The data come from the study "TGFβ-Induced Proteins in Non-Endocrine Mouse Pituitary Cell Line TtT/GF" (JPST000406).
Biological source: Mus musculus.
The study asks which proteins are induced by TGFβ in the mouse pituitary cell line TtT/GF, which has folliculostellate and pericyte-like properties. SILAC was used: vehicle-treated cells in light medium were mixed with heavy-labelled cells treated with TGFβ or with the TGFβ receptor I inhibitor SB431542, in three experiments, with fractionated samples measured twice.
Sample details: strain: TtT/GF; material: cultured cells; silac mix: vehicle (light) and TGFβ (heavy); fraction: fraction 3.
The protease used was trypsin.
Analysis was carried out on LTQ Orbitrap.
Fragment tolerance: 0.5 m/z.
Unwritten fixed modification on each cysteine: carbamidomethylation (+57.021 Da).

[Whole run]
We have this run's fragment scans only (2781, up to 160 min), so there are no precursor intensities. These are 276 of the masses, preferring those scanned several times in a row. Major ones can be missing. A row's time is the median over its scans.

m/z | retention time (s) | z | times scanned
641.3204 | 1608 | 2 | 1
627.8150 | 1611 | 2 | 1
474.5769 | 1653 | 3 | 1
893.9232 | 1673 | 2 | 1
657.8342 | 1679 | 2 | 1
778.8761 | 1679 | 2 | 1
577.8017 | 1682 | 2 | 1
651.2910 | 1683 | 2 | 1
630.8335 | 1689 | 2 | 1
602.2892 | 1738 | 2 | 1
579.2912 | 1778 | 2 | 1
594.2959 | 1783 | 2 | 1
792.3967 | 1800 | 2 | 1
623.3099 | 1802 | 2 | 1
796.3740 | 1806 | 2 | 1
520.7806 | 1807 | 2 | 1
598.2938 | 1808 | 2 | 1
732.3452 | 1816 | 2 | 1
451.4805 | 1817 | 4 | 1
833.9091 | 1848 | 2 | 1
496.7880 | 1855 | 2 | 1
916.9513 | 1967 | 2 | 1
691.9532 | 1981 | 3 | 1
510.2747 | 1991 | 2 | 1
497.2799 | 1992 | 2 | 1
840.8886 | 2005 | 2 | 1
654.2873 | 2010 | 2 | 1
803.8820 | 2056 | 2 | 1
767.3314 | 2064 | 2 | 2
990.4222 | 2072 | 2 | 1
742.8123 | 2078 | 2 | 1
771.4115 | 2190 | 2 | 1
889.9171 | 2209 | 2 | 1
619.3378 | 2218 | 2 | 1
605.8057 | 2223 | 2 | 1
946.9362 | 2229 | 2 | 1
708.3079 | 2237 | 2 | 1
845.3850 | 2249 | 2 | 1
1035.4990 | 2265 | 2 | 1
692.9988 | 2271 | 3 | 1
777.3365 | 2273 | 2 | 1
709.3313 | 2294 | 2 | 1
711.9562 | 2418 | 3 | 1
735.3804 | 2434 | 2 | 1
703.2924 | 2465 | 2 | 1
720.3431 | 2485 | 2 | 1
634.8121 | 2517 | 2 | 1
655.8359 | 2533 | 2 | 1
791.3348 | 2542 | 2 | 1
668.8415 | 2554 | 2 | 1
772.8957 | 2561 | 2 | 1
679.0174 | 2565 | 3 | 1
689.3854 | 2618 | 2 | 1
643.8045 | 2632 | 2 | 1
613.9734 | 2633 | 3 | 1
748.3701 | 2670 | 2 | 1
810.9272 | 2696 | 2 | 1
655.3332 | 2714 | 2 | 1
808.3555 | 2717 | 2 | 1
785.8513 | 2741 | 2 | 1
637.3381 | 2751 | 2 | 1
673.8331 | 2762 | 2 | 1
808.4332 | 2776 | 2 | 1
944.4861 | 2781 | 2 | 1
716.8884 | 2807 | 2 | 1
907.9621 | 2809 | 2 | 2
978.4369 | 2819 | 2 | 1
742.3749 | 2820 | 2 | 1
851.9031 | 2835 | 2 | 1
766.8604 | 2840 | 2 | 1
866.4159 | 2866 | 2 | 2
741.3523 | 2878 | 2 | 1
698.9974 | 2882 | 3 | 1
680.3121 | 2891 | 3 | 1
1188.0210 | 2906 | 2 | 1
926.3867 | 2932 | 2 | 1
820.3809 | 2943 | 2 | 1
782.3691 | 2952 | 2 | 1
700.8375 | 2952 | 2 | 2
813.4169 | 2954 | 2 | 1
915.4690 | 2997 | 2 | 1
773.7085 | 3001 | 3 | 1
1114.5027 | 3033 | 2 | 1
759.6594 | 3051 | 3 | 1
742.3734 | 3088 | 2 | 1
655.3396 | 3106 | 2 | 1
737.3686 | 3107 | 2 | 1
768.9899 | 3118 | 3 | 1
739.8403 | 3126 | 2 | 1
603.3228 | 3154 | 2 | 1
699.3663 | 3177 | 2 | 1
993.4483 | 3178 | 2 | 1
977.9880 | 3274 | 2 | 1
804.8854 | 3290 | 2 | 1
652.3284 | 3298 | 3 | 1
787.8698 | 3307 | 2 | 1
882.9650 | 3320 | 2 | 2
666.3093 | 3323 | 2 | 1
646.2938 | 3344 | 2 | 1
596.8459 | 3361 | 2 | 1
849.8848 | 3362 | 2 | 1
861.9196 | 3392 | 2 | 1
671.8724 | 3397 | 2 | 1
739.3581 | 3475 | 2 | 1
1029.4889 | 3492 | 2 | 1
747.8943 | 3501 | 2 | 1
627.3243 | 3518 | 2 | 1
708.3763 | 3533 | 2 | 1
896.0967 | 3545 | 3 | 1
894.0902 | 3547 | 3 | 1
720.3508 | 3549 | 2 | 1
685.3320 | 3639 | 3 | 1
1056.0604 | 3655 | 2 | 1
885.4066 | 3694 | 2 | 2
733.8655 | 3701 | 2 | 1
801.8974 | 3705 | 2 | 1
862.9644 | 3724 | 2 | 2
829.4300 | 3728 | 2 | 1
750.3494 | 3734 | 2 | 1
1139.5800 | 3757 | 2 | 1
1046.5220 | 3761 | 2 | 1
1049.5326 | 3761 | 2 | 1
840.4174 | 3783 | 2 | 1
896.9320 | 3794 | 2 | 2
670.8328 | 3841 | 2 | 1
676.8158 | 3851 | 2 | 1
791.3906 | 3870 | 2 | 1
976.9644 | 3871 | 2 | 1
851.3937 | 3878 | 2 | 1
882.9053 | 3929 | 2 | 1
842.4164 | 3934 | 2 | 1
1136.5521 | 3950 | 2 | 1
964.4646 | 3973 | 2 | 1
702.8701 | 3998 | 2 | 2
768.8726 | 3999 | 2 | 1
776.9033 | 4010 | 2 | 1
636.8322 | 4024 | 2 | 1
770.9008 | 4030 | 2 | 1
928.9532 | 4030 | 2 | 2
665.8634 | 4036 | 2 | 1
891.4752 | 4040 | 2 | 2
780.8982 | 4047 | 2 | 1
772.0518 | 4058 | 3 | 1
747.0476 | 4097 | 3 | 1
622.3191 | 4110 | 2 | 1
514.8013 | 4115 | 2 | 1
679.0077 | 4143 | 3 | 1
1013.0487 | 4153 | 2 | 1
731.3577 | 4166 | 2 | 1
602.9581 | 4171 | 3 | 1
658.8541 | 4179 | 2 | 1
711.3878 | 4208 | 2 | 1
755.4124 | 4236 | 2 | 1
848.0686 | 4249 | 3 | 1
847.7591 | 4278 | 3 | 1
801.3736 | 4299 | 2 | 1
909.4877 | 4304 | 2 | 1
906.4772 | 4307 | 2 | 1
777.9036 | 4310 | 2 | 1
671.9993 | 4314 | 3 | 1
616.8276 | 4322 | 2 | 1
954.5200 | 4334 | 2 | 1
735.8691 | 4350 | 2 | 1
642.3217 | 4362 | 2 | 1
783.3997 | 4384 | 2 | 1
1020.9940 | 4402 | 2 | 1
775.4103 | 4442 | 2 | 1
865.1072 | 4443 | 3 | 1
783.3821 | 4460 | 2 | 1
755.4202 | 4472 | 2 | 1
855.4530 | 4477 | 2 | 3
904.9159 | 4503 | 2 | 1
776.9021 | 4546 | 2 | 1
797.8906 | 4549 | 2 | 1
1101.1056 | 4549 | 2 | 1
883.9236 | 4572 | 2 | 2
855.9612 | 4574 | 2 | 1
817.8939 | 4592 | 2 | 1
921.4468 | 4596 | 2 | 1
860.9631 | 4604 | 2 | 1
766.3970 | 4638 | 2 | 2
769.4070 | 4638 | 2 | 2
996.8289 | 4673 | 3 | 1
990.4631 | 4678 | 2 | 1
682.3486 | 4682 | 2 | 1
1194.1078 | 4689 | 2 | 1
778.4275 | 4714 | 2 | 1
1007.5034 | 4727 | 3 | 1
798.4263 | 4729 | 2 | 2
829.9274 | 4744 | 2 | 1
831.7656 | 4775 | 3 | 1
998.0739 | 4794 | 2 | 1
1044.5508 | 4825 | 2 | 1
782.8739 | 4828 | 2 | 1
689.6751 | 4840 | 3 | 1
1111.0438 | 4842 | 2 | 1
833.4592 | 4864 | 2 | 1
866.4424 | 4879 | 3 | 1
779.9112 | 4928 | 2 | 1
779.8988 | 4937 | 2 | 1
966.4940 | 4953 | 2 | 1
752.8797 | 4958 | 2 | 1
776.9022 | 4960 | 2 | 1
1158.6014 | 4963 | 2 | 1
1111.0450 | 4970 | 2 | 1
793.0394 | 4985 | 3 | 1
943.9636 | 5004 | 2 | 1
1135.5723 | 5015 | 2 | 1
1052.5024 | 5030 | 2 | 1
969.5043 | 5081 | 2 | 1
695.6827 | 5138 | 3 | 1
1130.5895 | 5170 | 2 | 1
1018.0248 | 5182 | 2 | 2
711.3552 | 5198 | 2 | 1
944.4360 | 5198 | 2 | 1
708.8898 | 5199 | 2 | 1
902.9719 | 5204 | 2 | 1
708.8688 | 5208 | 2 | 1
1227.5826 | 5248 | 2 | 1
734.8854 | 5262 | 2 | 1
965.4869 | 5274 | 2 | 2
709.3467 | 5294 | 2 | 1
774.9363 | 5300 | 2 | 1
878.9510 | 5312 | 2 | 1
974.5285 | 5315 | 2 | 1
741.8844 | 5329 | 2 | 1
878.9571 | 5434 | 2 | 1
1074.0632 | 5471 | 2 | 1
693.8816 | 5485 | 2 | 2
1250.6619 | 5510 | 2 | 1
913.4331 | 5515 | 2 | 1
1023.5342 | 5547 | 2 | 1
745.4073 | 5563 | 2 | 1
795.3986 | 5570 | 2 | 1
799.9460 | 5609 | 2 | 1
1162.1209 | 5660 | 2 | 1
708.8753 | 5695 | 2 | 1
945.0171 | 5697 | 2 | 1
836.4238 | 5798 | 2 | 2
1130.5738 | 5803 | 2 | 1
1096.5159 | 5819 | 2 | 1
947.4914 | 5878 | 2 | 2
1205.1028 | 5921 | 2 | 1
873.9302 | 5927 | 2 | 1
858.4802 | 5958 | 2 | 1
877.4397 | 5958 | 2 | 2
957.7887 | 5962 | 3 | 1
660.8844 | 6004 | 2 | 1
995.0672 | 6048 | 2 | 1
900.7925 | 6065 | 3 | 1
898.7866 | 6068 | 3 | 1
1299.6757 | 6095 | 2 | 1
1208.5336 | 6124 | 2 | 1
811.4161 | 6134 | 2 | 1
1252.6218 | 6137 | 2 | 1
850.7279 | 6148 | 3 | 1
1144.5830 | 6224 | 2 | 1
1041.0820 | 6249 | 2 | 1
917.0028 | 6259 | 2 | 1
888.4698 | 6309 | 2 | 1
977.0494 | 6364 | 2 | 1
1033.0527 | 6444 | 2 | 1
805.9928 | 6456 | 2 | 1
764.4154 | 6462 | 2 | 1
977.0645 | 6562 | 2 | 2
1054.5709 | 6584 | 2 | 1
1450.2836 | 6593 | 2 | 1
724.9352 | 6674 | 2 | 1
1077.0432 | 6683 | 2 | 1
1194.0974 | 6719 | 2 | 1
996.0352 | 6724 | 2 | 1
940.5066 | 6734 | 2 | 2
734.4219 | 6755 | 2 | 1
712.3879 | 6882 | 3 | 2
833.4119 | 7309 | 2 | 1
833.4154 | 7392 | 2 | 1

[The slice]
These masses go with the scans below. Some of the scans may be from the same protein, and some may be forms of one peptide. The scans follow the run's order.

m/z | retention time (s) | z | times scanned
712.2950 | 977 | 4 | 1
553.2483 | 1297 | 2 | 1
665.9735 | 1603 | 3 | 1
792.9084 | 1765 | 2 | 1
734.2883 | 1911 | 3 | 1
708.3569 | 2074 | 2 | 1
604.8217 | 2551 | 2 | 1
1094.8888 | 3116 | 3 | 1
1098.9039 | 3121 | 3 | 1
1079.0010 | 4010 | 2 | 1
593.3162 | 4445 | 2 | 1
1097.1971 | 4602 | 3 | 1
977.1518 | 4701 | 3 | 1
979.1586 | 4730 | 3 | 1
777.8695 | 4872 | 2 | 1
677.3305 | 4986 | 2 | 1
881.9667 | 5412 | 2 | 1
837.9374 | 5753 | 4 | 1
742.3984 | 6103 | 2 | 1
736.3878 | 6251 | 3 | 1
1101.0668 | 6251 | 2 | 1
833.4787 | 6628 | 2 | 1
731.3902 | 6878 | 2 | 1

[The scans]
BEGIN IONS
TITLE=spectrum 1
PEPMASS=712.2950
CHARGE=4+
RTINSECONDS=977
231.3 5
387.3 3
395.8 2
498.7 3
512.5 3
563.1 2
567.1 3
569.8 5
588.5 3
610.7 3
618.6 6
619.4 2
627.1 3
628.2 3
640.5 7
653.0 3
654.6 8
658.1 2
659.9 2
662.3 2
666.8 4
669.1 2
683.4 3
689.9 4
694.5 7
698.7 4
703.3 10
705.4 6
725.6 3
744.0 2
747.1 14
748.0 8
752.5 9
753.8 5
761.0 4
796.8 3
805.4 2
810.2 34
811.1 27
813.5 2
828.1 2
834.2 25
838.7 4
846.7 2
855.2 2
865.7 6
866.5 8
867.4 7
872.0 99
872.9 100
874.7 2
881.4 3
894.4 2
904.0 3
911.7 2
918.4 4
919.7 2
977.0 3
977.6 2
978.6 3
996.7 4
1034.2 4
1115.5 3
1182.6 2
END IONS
Best match: TENAGDQHGGGGGGGSGAAGGGGGENYDDPHK[Label:13C(6)] [highly likely]
Protein: Heterogeneous nuclear ribonucleoprotein L (Hnrnpl, Q8R081)
Marked peaks:
mz,ion
387.3,y3
872.9,y30+++
894.4,y7
977.0,b25++
1115.5,b27++

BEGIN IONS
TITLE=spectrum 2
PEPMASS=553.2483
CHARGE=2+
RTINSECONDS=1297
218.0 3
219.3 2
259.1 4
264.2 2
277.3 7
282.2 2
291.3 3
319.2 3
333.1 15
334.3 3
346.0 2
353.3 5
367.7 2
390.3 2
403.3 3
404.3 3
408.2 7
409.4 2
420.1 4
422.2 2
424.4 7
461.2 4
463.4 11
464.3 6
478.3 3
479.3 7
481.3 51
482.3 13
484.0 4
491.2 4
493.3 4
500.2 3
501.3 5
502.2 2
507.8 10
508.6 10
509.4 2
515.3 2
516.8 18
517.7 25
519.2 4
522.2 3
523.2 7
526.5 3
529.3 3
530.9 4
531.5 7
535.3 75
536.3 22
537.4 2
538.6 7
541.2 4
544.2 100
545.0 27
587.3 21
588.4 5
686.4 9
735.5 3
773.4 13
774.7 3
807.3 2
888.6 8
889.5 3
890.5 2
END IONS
Best match: CGDSVYAAEK[Label:13C(6)] [almost certain]
Protein: Cysteine and glycine-rich protein 2 (Csrp2, P97314)
Marked peaks:
mz,ion
218.0,b2
264.2,y2-H2O
282.2,y2
333.1,b3
353.3,y3
424.4,y4
501.3,b5-H2O
502.2,b5-H2O iso1
519.2,b5
544.2,p-H2O++
587.3,y5
588.4,y5 iso1
686.4,y6
773.4,y7
888.6,y8
889.5,y8 iso1

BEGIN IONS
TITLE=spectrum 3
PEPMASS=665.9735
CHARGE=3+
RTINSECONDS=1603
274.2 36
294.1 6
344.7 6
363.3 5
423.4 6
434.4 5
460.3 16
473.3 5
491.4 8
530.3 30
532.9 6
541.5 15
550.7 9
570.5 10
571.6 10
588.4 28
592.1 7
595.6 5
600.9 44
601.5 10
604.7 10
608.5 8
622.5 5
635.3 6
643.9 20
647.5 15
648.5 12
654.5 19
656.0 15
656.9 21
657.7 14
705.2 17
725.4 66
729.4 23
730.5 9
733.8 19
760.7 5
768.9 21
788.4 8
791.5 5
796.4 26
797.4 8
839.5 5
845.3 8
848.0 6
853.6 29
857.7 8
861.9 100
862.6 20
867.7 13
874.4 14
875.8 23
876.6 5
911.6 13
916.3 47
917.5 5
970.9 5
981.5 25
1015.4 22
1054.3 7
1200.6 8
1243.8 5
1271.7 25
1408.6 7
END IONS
Best match: REEDEEGAVNAAHQGEVR [almost certain]
Protein: Versican core protein (Vcan, E9PYH0)
Marked peaks:
mz,ion
274.2,y2
363.3,y6++
423.4,b7++
434.4,y8++
460.3,y4
491.4,y9++
530.3,b4
588.4,y5
600.9,b11++
604.7,y12++
705.2,b13++
725.4,y6
733.8,y14++
768.9,b14++
788.4,b6
791.5,y15++
796.4,y7
845.3,b7
861.9,b16++
911.6,b17++ or y17-H2O++
916.3,b8
917.5,b8 iso1
981.5,y9
1015.4,b9
1200.6,b11
1271.7,b12
1408.6,b13

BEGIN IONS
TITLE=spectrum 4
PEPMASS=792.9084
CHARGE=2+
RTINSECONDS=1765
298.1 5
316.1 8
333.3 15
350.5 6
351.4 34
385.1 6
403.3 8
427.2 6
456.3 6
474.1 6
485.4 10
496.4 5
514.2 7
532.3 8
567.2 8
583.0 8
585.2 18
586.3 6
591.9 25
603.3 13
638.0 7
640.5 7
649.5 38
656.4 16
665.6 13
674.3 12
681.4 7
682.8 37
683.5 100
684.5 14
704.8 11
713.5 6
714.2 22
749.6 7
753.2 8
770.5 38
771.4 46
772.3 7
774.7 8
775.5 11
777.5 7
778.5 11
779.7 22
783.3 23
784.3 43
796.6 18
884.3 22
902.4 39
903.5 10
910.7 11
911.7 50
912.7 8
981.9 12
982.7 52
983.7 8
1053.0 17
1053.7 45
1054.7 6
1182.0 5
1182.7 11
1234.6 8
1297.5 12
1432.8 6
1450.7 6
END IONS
Best match: SAEDEAADLPTK[Label:13C(6)]PTK[Label:13C(6)] [almost certain]
Protein: PEST proteolytic signal-containing nuclear protein (Pcnp, Q6P8I4)
Marked peaks:
mz,ion
333.3,y3-H2O
351.4,y3
385.1,b4-H2O
403.3,b4
456.3,y8++
485.4,y4
514.2,b5-H2O
532.3,b5
583.0,y11-H2O++
585.2,b6-H2O
591.9,y11++
603.3,b6
640.5,y12-H2O++
649.5,y12++
656.4,b7-H2O
665.6,y6-H2O
674.3,b7
683.5,y6
684.5,y6 iso1
714.2,y13++
749.6,y14++
771.4,b8-H2O
772.3,b8-H2O iso1
778.5,y7-H2O
784.3,p-H2O++
796.6,y7
902.4,b9
903.5,b9 iso1
911.7,y8
912.7,y8 iso1
982.7,y9
983.7,y9 iso1
1053.7,y10
1054.7,y10 iso1
1182.7,y11
1234.6,b12
1432.8,b14

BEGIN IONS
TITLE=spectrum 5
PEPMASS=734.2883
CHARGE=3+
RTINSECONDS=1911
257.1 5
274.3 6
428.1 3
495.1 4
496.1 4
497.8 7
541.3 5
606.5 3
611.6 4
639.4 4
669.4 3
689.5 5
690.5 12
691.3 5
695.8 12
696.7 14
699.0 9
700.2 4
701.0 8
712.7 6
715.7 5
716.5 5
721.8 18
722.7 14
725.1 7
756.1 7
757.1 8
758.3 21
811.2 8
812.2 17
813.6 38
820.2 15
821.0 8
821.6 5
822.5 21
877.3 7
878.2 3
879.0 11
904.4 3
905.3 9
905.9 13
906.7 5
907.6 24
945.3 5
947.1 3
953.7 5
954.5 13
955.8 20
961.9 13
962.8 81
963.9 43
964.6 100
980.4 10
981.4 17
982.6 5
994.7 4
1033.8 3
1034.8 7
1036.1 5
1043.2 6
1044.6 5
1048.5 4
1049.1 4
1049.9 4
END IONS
Best match: LCNGIQDCMDGSDEGAHCR[Label:13C(6)] [almost certain]
Protein: Prolow-density lipoprotein receptor-related protein 1 (Lrp1, Q91ZX7)
Marked peaks:
mz,ion
274.3,b2
428.1,b4-NH3
497.8,y9++
541.3,b5-NH3
606.5,y5
669.4,b6-NH3
696.7,y18+++
701.0,y12++
758.3,y13++
813.6,y14-H2O++ or y14-NH3++
822.5,y14++
879.0,y15++
907.6,y16++
964.6,y17++
1044.6,y18++

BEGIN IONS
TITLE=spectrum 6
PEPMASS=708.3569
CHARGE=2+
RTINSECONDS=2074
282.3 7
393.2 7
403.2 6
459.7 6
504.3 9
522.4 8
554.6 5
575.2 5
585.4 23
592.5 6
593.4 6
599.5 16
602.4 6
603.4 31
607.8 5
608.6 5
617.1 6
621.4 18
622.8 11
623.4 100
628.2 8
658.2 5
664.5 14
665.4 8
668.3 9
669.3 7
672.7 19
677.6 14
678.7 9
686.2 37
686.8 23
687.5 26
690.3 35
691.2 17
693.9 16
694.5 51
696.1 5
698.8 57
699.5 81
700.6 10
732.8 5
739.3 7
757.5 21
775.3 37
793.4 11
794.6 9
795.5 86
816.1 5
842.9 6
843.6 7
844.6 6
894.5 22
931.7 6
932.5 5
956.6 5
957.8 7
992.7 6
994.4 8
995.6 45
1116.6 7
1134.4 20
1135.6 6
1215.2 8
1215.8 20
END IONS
Best match: TVGYTVTAPEDTR[Label:13C(6)] [almost certain]
Protein: Phosphomannomutase 2 (Pmm2, Q9Z2M7)
Marked peaks:
mz,ion
282.3,y2
393.2,a4
403.2,b4-H2O
504.3,b5-H2O
522.4,b5
599.5,y11-H2O++
603.4,b6-H2O
608.6,y11++
621.4,b6
623.4,y5
658.2,y12++
694.5,y6
699.5,p-H2O++
793.4,b8
795.5,y7
894.5,y8
995.6,y9
1116.6,b11-H2O
1134.4,b11
1215.8,y11

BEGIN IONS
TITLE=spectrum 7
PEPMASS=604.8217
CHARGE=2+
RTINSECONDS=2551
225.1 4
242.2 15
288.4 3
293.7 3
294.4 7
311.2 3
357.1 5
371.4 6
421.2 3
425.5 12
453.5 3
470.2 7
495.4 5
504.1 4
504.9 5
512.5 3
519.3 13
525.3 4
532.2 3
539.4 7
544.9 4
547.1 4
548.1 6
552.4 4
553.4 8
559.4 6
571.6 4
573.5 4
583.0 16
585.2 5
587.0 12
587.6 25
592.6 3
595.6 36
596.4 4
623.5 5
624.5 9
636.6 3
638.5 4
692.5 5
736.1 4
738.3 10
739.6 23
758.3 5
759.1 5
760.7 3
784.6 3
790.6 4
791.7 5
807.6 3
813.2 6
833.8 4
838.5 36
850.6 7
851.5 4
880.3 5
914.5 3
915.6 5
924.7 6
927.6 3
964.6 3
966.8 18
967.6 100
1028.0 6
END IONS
Best match: IQEVDAQMLR[Label:13C(6)] [almost certain]
Protein: Cytochrome b-c1 complex subunit 1, mitochondrial (Uqcrc1, Q9CZ13)
Marked peaks:
mz,ion
242.2,b2
294.4,y2
371.4,b3
425.5,y3
470.2,b4
553.4,y4
595.6,p-H2O++
624.5,y5
638.5,b6-H2O
739.6,y6
784.6,b7
838.5,y7
915.6,b8
967.6,y8

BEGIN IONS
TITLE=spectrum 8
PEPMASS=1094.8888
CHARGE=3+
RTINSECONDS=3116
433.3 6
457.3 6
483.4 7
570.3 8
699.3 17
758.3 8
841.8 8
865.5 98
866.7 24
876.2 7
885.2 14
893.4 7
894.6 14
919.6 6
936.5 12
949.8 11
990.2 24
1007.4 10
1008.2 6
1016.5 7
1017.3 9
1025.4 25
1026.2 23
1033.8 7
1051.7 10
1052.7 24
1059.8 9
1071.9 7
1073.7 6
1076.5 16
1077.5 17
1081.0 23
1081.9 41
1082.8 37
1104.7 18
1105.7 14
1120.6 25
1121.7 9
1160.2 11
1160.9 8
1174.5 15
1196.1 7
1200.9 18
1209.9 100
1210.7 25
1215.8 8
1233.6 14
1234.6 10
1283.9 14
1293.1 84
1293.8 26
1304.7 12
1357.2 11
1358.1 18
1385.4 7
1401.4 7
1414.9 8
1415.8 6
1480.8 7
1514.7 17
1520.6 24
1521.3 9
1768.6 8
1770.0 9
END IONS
Best match: LPEDDEPPARPPAPAGASPLAEPAAPPSTPAAPK [almost certain]
Protein: Reticulon-4 (Rtn4, Q99P72)
Marked peaks:
mz,ion
433.3,y9++
483.4,y5
570.3,b5
699.3,b6
841.8,b17++
865.5,y9
866.7,y9 iso1
885.2,b18++
893.4,b8
919.6,y10-NH3
936.5,y10
949.8,y21++
990.2,b20++
1016.5,b21-H2O++
1033.8,y23++
1081.0,b22-H2O++
1081.9,y24++
1104.7,y12
1105.7,y12 iso1
1120.6,b10
1121.7,b10 iso1
1160.2,y25++
1174.5,b24++
1196.1,y26++
1209.9,b25++
1233.6,y13
1234.6,y13 iso1
1283.9,y28-H2O++
1293.1,y28++
1304.7,y14
1357.2,y29++
1414.9,y30++
1514.7,y16
1520.6,b32++

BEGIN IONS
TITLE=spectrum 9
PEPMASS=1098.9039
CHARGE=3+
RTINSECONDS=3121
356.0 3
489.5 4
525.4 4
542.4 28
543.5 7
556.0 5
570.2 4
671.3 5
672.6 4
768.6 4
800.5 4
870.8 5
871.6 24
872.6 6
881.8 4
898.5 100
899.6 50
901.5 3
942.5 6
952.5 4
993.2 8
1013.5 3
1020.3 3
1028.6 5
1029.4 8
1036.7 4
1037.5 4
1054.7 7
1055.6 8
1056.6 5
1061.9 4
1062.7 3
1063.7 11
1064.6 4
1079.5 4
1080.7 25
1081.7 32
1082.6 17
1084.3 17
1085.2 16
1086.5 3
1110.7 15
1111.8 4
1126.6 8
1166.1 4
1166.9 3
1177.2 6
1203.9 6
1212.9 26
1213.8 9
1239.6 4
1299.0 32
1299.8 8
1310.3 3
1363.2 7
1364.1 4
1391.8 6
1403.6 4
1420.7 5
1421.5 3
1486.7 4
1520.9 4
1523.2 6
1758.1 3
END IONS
Relative to scan 8, the neutral mass is about 12.05 Da heavier. Recurring here: scan 8's b5. Shifted by that mass, divided by the ion's charge: that scan's y25++ to 1166.1, y28++ to 1299.0, y29++ to 1363.2.
Best match: LPEDDEPPAR[Label:13C(6)]PPAPAGASPLAEPAAPPSTPAAPK[Label:13C(6)] [highly likely]
Protein: Reticulon-4 (Rtn4, Q99P72)
Marked peaks:
mz,ion
489.5,y5
542.4,a5
556.0,y12++
570.2,b5
871.6,y9
872.6,y9 iso1
993.2,b20++
1013.5,y11
1028.6,b21++
1036.7,y23++
1084.3,b22-H2O++
1110.7,y12
1111.8,y12 iso1
1126.6,b10
1166.1,y25++
1177.2,b24++
1212.9,b25++
1239.6,y13
1299.0,y28++
1363.2,y29++
1391.8,b13
1520.9,y16
1523.2,b32++

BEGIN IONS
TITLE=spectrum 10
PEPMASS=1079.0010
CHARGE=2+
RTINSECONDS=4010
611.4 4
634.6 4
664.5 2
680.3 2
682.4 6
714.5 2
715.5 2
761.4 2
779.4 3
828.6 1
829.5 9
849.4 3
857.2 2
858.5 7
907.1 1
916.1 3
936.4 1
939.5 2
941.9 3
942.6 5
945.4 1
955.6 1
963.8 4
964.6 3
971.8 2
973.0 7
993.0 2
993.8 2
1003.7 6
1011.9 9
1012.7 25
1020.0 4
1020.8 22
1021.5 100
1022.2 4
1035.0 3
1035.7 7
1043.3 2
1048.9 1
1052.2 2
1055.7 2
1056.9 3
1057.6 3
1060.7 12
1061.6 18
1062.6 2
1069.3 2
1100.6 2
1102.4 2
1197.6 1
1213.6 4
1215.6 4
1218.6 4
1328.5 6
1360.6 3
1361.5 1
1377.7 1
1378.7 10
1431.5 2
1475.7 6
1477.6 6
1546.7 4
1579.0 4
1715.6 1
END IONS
Best match: DPNDHTVCYLLFANQSEK[Label:13C(6)] [almost certain]
Protein: NADH-cytochrome b5 reductase 3 (Cyb5r3, Q9DCN2)
Marked peaks:
mz,ion
611.4,y5
664.5,y6-H2O
682.4,y6
761.4,b7-H2O
779.4,b7
829.5,y7
858.5,y14++
916.1,y15++
942.6,y8
973.0,y16++
1012.7,y17-H2O++
1021.5,y17++
1055.7,y9
1215.6,b10
1218.6,y10
1328.5,b11
1360.6,y11-H2O
1361.5,y11-H2O iso1
1378.7,y11
1475.7,b12
1477.6,y12
1546.7,b13
1579.0,y13

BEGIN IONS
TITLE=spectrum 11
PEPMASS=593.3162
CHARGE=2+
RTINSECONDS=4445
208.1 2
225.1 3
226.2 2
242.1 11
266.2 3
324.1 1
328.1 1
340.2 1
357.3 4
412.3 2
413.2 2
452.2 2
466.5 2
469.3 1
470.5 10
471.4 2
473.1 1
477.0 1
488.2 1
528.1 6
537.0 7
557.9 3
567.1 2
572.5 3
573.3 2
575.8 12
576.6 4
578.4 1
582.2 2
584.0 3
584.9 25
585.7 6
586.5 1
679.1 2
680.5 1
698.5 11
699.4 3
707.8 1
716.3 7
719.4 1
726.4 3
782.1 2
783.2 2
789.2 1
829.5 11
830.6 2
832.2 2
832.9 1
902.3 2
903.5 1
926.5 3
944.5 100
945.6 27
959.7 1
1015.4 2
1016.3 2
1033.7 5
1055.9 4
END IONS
Best match: LQDMLDGFIK[Label:13C(6)] [almost certain]
Protein: Eukaryotic translation initiation factor 5 (Eif5, P59325)
Marked peaks:
mz,ion
225.1,b2-NH3
242.1,b2
266.2,y2
357.3,b3
470.5,y4
537.0,y9++
698.5,y6
716.3,b6
829.5,y7
830.6,y7 iso1
926.5,y8-H2O
944.5,y8
945.6,y8 iso1
1033.7,b9

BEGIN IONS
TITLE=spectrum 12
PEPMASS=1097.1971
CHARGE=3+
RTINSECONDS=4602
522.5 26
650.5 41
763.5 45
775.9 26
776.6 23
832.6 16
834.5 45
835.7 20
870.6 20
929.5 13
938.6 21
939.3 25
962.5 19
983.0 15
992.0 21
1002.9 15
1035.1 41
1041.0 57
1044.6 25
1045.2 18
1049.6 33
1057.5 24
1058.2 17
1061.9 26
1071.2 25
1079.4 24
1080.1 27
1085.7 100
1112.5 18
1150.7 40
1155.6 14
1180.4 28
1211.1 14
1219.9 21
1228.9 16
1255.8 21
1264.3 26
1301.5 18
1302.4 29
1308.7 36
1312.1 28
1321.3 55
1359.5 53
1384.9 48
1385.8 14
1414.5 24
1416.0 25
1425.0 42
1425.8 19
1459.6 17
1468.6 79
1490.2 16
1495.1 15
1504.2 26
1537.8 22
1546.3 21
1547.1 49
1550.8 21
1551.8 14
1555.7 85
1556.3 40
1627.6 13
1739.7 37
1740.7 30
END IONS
Best match: AVLASMDNENMHTPDIGGQGTTSQAIQDIIR[Label:13C(6)] [almost certain]
Protein: Isocitrate dehydrogenase [NAD] subunit gamma 1, mitochondrial (Idh3g, P70404)
Marked peaks:
mz,ion
650.5,y5
763.5,y6
775.9,y15++
832.6,y16++
834.5,y7
870.6,b16++
929.5,y18-H2O++
938.6,y18++
962.5,y8
1002.9,y28+++
1049.6,y9
1057.5,y20++
1061.9,b21-NH3++ or b21-H2O++
1150.7,y10
1155.6,b23-H2O++
1180.4,y22++
1228.9,b24++
1264.3,b25++
1301.5,y24++
1308.7,y12
1312.1,b26-NH3++ or b26-H2O++
1359.5,y25++
1384.9,b27++
1414.5,b13
1425.0,y26++
1468.6,y27++
1504.2,y28++
1546.3,b30-H2O++
1550.8,y15
1551.8,y15 iso1
1555.7,b30++
1739.7,b16
1740.7,b16 iso1

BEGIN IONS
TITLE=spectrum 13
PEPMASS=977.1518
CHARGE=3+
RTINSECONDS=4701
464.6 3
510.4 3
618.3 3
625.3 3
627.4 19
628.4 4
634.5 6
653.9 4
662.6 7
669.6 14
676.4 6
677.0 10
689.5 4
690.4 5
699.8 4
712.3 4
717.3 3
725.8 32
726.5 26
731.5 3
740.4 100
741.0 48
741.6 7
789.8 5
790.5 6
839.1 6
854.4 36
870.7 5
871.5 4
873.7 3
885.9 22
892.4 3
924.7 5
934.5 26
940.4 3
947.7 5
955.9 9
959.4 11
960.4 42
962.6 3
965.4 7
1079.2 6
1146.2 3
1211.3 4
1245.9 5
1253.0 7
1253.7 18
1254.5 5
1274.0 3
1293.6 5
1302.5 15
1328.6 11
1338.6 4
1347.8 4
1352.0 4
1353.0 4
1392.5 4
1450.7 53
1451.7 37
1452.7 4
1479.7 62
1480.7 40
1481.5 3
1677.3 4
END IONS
Best match: AALAGGTTMIIDHVVPEPESSLTEAYEK [highly likely]
Protein: Dihydropyrimidinase-related protein 3 (Dpysl3, Q62188)
Marked peaks:
mz,ion
510.4,y4
625.3,b8-H2O
676.4,b14++
725.8,b15++
740.4,y6
839.1,b17++
940.4,y8
1146.2,b23++
1253.7,y11
1254.5,y11 iso1
1302.5,y24++
1328.6,y25-H2O++
1450.7,b15
1451.7,b15 iso1
1479.7,y13
1480.7,y13 iso1

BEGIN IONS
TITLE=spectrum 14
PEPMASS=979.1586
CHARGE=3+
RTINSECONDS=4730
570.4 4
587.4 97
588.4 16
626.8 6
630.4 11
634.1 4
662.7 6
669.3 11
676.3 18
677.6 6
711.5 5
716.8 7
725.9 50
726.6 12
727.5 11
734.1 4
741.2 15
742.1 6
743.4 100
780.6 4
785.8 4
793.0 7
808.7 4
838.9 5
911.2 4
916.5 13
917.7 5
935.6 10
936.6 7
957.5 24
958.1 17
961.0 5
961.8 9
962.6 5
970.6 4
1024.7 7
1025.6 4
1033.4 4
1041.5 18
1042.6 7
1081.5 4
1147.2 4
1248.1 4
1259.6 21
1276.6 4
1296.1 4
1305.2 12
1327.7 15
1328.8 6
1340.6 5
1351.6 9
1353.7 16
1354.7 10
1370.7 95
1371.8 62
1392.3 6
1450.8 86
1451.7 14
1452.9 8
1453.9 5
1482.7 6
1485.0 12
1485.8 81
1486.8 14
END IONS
Against scan 13, the neutral mass is about 6.02 Da heavier. The peaks in common include scan 13's b14++, b15, b15++ and b17++. Shifted by that mass, divided by the ion's charge: scan 13's y11 to 1259.6, y13 to 1485.8, y24++ to 1305.2.
Best match: AALAGGTTMIIDHVVPEPESSLTEAYEK[Label:13C(6)] [almost certain]
Protein: Dihydropyrimidinase-related protein 3 (Dpysl3, Q62188)
Marked peaks:
mz,ion
630.4,y11++
676.3,b14++
725.9,b15++
743.4,y13++
838.9,b17++
911.2,y16++
1033.4,y9
1081.5,y19++
1147.2,y20++
1248.1,y22++
1259.6,y11
1276.6,y23++
1305.2,y24++
1327.7,b26++
1340.6,y25++
1351.6,b14
1370.7,y12-H2O
1371.8,y12-H2O iso1
1392.3,b27++
1450.8,b15
1451.7,b15 iso1
1485.8,y13
1486.8,y13 iso1

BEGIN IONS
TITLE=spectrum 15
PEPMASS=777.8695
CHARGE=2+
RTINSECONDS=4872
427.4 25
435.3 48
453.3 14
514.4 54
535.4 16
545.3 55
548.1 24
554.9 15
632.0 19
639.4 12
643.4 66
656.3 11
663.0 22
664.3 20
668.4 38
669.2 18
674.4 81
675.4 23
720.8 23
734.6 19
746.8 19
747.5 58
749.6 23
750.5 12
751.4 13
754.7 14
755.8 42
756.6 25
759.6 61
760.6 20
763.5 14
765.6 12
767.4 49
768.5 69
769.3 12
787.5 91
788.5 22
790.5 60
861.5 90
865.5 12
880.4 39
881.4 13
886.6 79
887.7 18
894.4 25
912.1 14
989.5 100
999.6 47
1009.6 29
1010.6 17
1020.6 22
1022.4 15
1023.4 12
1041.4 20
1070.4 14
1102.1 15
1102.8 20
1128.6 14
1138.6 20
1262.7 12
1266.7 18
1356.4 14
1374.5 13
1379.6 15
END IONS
Best match: EYCIQAFESFVR[Label:13C(6)] [almost certain]
Protein: Cullin-associated NEDD8-dissociated protein 1 (Cand1, Q6ZQ38)
Marked peaks:
mz,ion
427.4,y3
435.3,b3-H2O
453.3,b3
514.4,y4
632.0,y10++
643.4,y5
790.5,y6
861.5,y7
894.4,b7-H2O
989.5,y8
1041.4,b8
1102.8,y9
1128.6,b9
1262.7,y10
1374.5,b11

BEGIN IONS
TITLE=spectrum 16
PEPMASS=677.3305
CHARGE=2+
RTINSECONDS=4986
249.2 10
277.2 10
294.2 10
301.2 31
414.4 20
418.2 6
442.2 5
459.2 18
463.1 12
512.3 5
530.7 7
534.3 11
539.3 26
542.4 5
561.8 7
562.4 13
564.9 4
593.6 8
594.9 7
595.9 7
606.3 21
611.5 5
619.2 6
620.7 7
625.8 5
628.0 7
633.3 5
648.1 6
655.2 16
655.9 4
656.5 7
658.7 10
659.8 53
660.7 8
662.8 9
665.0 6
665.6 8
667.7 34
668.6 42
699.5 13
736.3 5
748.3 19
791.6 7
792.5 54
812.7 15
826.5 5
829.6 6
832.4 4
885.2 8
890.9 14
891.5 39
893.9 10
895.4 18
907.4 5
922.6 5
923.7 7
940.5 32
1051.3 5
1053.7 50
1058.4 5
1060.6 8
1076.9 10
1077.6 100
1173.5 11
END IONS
Best match: LYWVDAFYDR[Label:13C(6)] [almost certain]
Protein: Prolow-density lipoprotein receptor-related protein 1 (Lrp1, Q91ZX7)
Marked peaks:
mz,ion
249.2,a2
277.2,b2
442.2,y3-NH3
459.2,y3
463.1,b3
534.3,a4
539.3,y8++
562.4,b4
606.3,y4
668.6,p-H2O++
748.3,b6
792.5,y6
891.5,y7
895.4,b7
1058.4,b8
1060.6,y8-NH3
1077.6,y8
1173.5,b9

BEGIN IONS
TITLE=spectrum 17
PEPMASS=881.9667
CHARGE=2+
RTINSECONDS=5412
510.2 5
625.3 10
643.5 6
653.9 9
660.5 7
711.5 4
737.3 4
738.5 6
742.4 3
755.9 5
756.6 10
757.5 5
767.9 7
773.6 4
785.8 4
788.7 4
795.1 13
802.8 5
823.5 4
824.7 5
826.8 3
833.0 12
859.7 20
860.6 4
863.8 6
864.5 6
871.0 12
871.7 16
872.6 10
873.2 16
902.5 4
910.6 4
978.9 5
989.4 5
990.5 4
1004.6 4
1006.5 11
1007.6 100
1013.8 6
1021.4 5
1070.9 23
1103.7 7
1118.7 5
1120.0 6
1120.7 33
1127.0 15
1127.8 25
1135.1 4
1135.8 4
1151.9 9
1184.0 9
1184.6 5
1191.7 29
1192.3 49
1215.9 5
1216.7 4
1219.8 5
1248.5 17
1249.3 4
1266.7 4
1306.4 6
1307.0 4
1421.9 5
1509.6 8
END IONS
Best match: DLLDSVLPHLYNETK[Label:13C(6)] [almost certain]
Protein: Cullin-associated NEDD8-dissociated protein 1 (Cand1, Q6ZQ38)
Marked peaks:
mz,ion
625.3,b6-H2O
653.9,y11++
660.5,y5
711.5,y12++
738.5,b7-H2O
756.6,b7
757.5,b7 iso1
773.6,y6
824.7,y14++
873.2,p-H2O++
910.6,y7
1007.6,y8
1120.7,y9
1219.8,y10
1266.7,b11
1421.9,y12
1509.6,b13

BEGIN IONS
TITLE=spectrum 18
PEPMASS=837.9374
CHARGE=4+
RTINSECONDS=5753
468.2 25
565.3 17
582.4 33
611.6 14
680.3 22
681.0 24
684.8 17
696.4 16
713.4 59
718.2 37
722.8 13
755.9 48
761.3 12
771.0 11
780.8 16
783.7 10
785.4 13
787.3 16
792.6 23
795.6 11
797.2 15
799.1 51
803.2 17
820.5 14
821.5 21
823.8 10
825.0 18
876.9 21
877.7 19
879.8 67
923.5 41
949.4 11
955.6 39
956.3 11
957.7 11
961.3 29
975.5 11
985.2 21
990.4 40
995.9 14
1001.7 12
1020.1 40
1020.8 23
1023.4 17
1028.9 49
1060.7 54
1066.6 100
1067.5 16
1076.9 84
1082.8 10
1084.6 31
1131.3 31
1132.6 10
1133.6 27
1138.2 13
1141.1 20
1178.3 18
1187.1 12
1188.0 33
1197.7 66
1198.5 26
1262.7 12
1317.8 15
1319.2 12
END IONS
Best match: IVK[Label:13C(6)]PNGEK[Label:13C(6)]PDEFESGISQALLELEMNSDLK[Label:13C(6)] [highly likely]
Protein: Small ribosomal subunit protein eS7 (Rps7, P62082)
Marked peaks:
mz,ion
468.2,y4
565.3,y5-NH3
582.4,y5
696.4,y6-NH3
713.4,y6
718.2,b20+++
799.1,b22+++ or y14++
820.5,b15++
879.8,b24+++
923.5,b25+++
955.6,y8
957.7,b9-H2O
975.5,b18-H2O++ or b9
990.4,b27+++
1020.1,b19++
1028.9,b28+++
1066.6,b29+++ or y9-H2O
1076.9,b20++
1084.6,y9
1188.0,y21++
1197.7,y10
1198.5,y10 iso1

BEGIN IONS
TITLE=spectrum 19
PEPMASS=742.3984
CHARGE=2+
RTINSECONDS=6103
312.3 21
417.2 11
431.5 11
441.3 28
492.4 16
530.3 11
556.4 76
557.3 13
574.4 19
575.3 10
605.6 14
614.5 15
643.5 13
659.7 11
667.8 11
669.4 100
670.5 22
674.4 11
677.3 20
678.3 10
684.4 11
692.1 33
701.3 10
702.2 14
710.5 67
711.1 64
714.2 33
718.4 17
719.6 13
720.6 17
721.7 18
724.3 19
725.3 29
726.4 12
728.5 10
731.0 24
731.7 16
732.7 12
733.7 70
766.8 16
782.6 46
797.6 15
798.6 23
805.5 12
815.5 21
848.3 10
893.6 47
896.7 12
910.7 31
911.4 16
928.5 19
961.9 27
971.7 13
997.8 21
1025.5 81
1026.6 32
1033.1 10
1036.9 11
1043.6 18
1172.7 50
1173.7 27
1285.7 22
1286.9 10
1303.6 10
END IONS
Best match: TPLFDQIIDM[Oxidation]LR[Label:13C(6)] [almost certain]
Protein: Delta-1-pyrroline-5-carboxylate synthase (Aldh18a1, Q9Z110)
Marked peaks:
mz,ion
312.3,b3
431.5,a4
441.3,y3 or b4-H2O
556.4,y4
557.3,y4 iso1
574.4,b5
643.5,y10++
669.4,y5
670.5,y5 iso1
684.4,b6-H2O
692.1,y11++
702.2,b6
733.7,p-H2O++
782.6,y6
797.6,b7-H2O
798.6,b7-NH3
815.5,b7
910.7,y7
928.5,b8
1025.5,y8
1026.6,y8 iso1
1043.6,b9
1172.7,y9
1173.7,y9 iso1
1285.7,y10 or b11-H2O
1303.6,b11

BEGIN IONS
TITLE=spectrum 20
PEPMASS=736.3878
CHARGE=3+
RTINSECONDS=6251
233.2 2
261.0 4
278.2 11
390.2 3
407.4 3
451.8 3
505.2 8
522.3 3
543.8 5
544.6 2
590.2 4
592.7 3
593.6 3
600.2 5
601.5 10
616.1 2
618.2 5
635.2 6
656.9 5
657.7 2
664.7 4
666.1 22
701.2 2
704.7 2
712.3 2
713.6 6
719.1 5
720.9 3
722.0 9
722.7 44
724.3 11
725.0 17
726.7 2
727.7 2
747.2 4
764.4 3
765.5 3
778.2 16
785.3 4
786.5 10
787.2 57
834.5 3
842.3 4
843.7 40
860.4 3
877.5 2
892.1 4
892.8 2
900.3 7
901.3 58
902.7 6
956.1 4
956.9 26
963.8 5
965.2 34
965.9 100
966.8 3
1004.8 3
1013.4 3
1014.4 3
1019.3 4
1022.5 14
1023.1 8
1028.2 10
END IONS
Best match: YNEDLELEDAIHTAILTLK[Label:13C(6)] [almost certain]
Protein: Proteasome subunit alpha type-2 (Psma2, P49722)
Marked peaks:
mz,ion
278.2,b2
505.2,b4-NH3
522.3,b4
543.8,y10++
601.5,y11++
635.2,b5
664.7,y6
666.1,y12++
722.0,b12++
722.7,y13++
764.4,b6
765.5,y7
778.2,y14-H2O++
787.2,y14++
843.7,y15++
860.4,b7-NH3
877.5,b7
901.3,y16++
902.7,y8
956.9,y17-H2O++ or y17-NH3++
965.9,y17++
1022.5,y18++
1028.2,b18++

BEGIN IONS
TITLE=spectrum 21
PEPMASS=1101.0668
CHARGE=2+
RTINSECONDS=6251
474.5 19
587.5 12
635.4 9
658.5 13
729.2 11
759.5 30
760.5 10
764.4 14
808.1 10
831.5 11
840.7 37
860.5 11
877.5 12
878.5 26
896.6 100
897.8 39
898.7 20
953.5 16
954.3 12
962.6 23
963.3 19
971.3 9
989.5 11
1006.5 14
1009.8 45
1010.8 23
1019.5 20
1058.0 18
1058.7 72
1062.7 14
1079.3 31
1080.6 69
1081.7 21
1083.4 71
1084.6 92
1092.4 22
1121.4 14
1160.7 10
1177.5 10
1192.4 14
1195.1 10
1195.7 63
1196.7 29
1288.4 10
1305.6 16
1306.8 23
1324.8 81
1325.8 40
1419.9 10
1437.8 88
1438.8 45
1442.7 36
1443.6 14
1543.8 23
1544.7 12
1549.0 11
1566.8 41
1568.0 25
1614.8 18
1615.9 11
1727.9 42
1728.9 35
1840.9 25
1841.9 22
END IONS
Against scan 20, the neutral mass is about 6.02 Da lighter. Recurring here: that scan's b5, b6 and b7. Moved by the same mass, divided by the ion's charge: scan 20's y6 to 658.5, y7 to 759.5, y8 to 896.6, y15++ to 840.7.
Best match: YNEDLELEDAIHTAILTLK [almost certain]
Protein: Proteasome subunit alpha type-2 (Psma2, P49722)
Marked peaks:
mz,ion
474.5,y4
587.5,y5
635.4,b5
658.5,y6
759.5,y7
760.5,y7 iso1
764.4,b6
808.1,b14++
831.5,y15-H2O++
840.7,y15++
860.5,b7-NH3
877.5,b7
878.5,y8-H2O
896.6,y8
897.8,y8 iso1
989.5,b8-NH3
1006.5,b8
1009.8,y9
1010.8,y9 iso1
1062.7,y10-H2O
1080.6,y10
1081.7,y10 iso1
1092.4,p-H2O++
1121.4,b9
1192.4,b10
1195.7,y11
1196.7,y11 iso1
1305.6,b11
1306.8,y12-H2O
1324.8,y12
1325.8,y12 iso1
1419.9,y13-H2O
1437.8,y13
1438.8,y13 iso1
1442.7,b12
1443.6,b12 iso1
1543.8,b13
1544.7,b13 iso1
1549.0,y14-H2O
1566.8,y14
1568.0,y14 iso1
1614.8,b14
1615.9,b14 iso1
1727.9,b15
1728.9,b15 iso1
1840.9,b16
1841.9,b16 iso1

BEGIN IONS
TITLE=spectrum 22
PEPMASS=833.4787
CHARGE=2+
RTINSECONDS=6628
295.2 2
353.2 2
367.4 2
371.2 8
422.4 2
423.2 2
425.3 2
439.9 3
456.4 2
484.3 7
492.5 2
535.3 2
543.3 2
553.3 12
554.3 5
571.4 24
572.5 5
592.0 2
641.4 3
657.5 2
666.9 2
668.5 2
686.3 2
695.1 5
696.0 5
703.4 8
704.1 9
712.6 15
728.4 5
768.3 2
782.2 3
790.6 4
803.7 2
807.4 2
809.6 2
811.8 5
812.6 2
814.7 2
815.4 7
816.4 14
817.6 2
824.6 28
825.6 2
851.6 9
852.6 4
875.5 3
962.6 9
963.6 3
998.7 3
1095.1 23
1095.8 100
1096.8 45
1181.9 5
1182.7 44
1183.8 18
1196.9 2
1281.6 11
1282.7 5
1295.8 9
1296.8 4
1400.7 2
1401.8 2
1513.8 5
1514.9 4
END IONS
Best match: IEQLSPFPFDLLLK[Label:13C(6)] [almost certain]
Protein: 2-oxoglutarate dehydrogenase complex component E1 (Ogdh, Q60597)
Marked peaks:
mz,ion
353.2,b3-H2O
371.2,b3
456.4,a4
484.3,b4
492.5,y4
543.3,a5
553.3,b5-H2O
571.4,b5
572.5,b5 iso1
592.0,y10++
703.4,y12-H2O++
712.6,y12++
815.4,b7
824.6,p-H2O++
851.6,y7
852.6,y7 iso1
998.7,y8
1095.8,y9
1096.8,y9 iso1
1182.7,y10
1183.8,y10 iso1
1295.8,y11
1296.8,y11 iso1
1400.7,b12
1401.8,b12 iso1
1513.8,b13
1514.9,b13 iso1

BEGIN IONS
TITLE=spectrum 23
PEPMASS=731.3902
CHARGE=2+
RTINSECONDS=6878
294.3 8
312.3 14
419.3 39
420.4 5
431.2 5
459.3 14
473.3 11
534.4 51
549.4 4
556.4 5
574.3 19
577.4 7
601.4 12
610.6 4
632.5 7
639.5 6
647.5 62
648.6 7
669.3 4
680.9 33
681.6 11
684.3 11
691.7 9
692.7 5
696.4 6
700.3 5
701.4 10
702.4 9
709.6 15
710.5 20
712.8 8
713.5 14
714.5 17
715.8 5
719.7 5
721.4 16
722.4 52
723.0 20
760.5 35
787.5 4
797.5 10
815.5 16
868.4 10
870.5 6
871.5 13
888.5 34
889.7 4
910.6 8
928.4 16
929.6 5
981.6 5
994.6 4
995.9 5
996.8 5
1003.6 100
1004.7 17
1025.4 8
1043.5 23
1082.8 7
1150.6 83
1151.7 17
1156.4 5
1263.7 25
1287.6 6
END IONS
Against scan 19, this peptide measures about 22.02 Da lighter. Recurring here: scan 19's b3, b5, b6, b7, b8 and b9. Shifted by that mass: that scan's y4 to 534.4, y5 to 647.5, y6 to 760.5, y7 to 888.5, y8 to 1003.6.
Best match: TPLFDQIIDMLR [almost certain]
Protein: Delta-1-pyrroline-5-carboxylate synthase (Aldh18a1, Q9Z110)
Marked peaks:
mz,ion
294.3,b3-H2O
312.3,b3
419.3,y3
420.4,y3 iso1
459.3,b4
534.4,y4
556.4,b5-H2O
574.3,b5
632.5,y10++
647.5,y5
648.6,y5 iso1
680.9,y11++
684.3,b6-H2O
702.4,b6
722.4,p-H2O++
760.5,y6
787.5,a7
797.5,b7-H2O
815.5,b7
870.5,y7-H2O
871.5,y7-NH3
888.5,y7
889.7,y7 iso1
910.6,b8-H2O
928.4,b8
929.6,b8 iso1
1003.6,y8
1004.7,y8 iso1
1043.5,b9
1150.6,y9
1151.7,y9 iso1
1263.7,y10
1287.6,b11

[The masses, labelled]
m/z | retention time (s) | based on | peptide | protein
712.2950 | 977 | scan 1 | TENAGDQHGGGGGGGSGAAGGGGGENYDDPHK[Label:13C(6)] | Hnrnpl
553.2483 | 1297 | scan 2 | CGDSVYAAEK[Label:13C(6)] | Csrp2
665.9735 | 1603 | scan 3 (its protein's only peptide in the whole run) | REEDEEGAVNAAHQGEVR | Vcan (rests on one peptide)
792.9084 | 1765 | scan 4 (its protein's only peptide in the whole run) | SAEDEAADLPTK[Label:13C(6)]PTK[Label:13C(6)] | Pcnp (rests on one peptide)
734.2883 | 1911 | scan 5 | LCNGIQDCMDGSDEGAHCR[Label:13C(6)] | Lrp1
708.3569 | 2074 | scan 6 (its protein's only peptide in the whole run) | TVGYTVTAPEDTR[Label:13C(6)] | Pmm2 (rests on one peptide)
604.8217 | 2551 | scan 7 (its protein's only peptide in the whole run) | IQEVDAQMLR[Label:13C(6)] | Uqcrc1 (rests on one peptide)
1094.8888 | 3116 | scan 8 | LPEDDEPPARPPAPAGASPLAEPAAPPSTPAAPK | Rtn4
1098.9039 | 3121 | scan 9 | LPEDDEPPAR[Label:13C(6)]PPAPAGASPLAEPAAPPSTPAAPK[Label:13C(6)] | Rtn4
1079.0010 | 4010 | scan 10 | DPNDHTVCYLLFANQSEK[Label:13C(6)] | Cyb5r3
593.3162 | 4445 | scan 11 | LQDMLDGFIK[Label:13C(6)] | Eif5
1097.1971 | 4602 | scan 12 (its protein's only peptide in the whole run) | AVLASMDNENMHTPDIGGQGTTSQAIQDIIR[Label:13C(6)] | Idh3g (rests on one peptide)
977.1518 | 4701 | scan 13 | AALAGGTTMIIDHVVPEPESSLTEAYEK | Dpysl3
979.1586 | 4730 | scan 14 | AALAGGTTMIIDHVVPEPESSLTEAYEK[Label:13C(6)] | Dpysl3
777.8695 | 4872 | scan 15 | EYCIQAFESFVR[Label:13C(6)] | Cand1
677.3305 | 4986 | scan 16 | LYWVDAFYDR[Label:13C(6)] | Lrp1
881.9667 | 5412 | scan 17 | DLLDSVLPHLYNETK[Label:13C(6)] | Cand1
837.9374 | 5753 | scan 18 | IVK[Label:13C(6)]PNGEK[Label:13C(6)]PDEFESGISQALLELEMNSDLK[Label:13C(6)] | Rps7
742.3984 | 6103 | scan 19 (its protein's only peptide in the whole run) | TPLFDQIIDM[Oxidation]LR[Label:13C(6)] | Aldh18a1 (rests on one peptide)
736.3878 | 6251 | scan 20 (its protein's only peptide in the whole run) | YNEDLELEDAIHTAILTLK[Label:13C(6)] | Psma2 (rests on one peptide)
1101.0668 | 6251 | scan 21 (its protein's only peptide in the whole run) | YNEDLELEDAIHTAILTLK | Psma2 (rests on one peptide)
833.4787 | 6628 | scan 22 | IEQLSPFPFDLLLK[Label:13C(6)] | Ogdh
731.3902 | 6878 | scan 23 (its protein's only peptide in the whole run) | TPLFDQIIDMLR | Aldh18a1 (rests on one peptide)

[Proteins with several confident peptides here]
- Scans 5 and 16: 2 peptides of Prolow-density lipoprotein receptor-related protein 1 (Lrp1, Q91ZX7). These scans cover residues 92-110 and 714-723 of its 4545 residues.
- Scans 15 and 17: 2 peptides of Cullin-associated NEDD8-dissociated protein 1 (Cand1, Q6ZQ38). These scans cover residues 273-284 and 1043-1057 of its 1230 residues.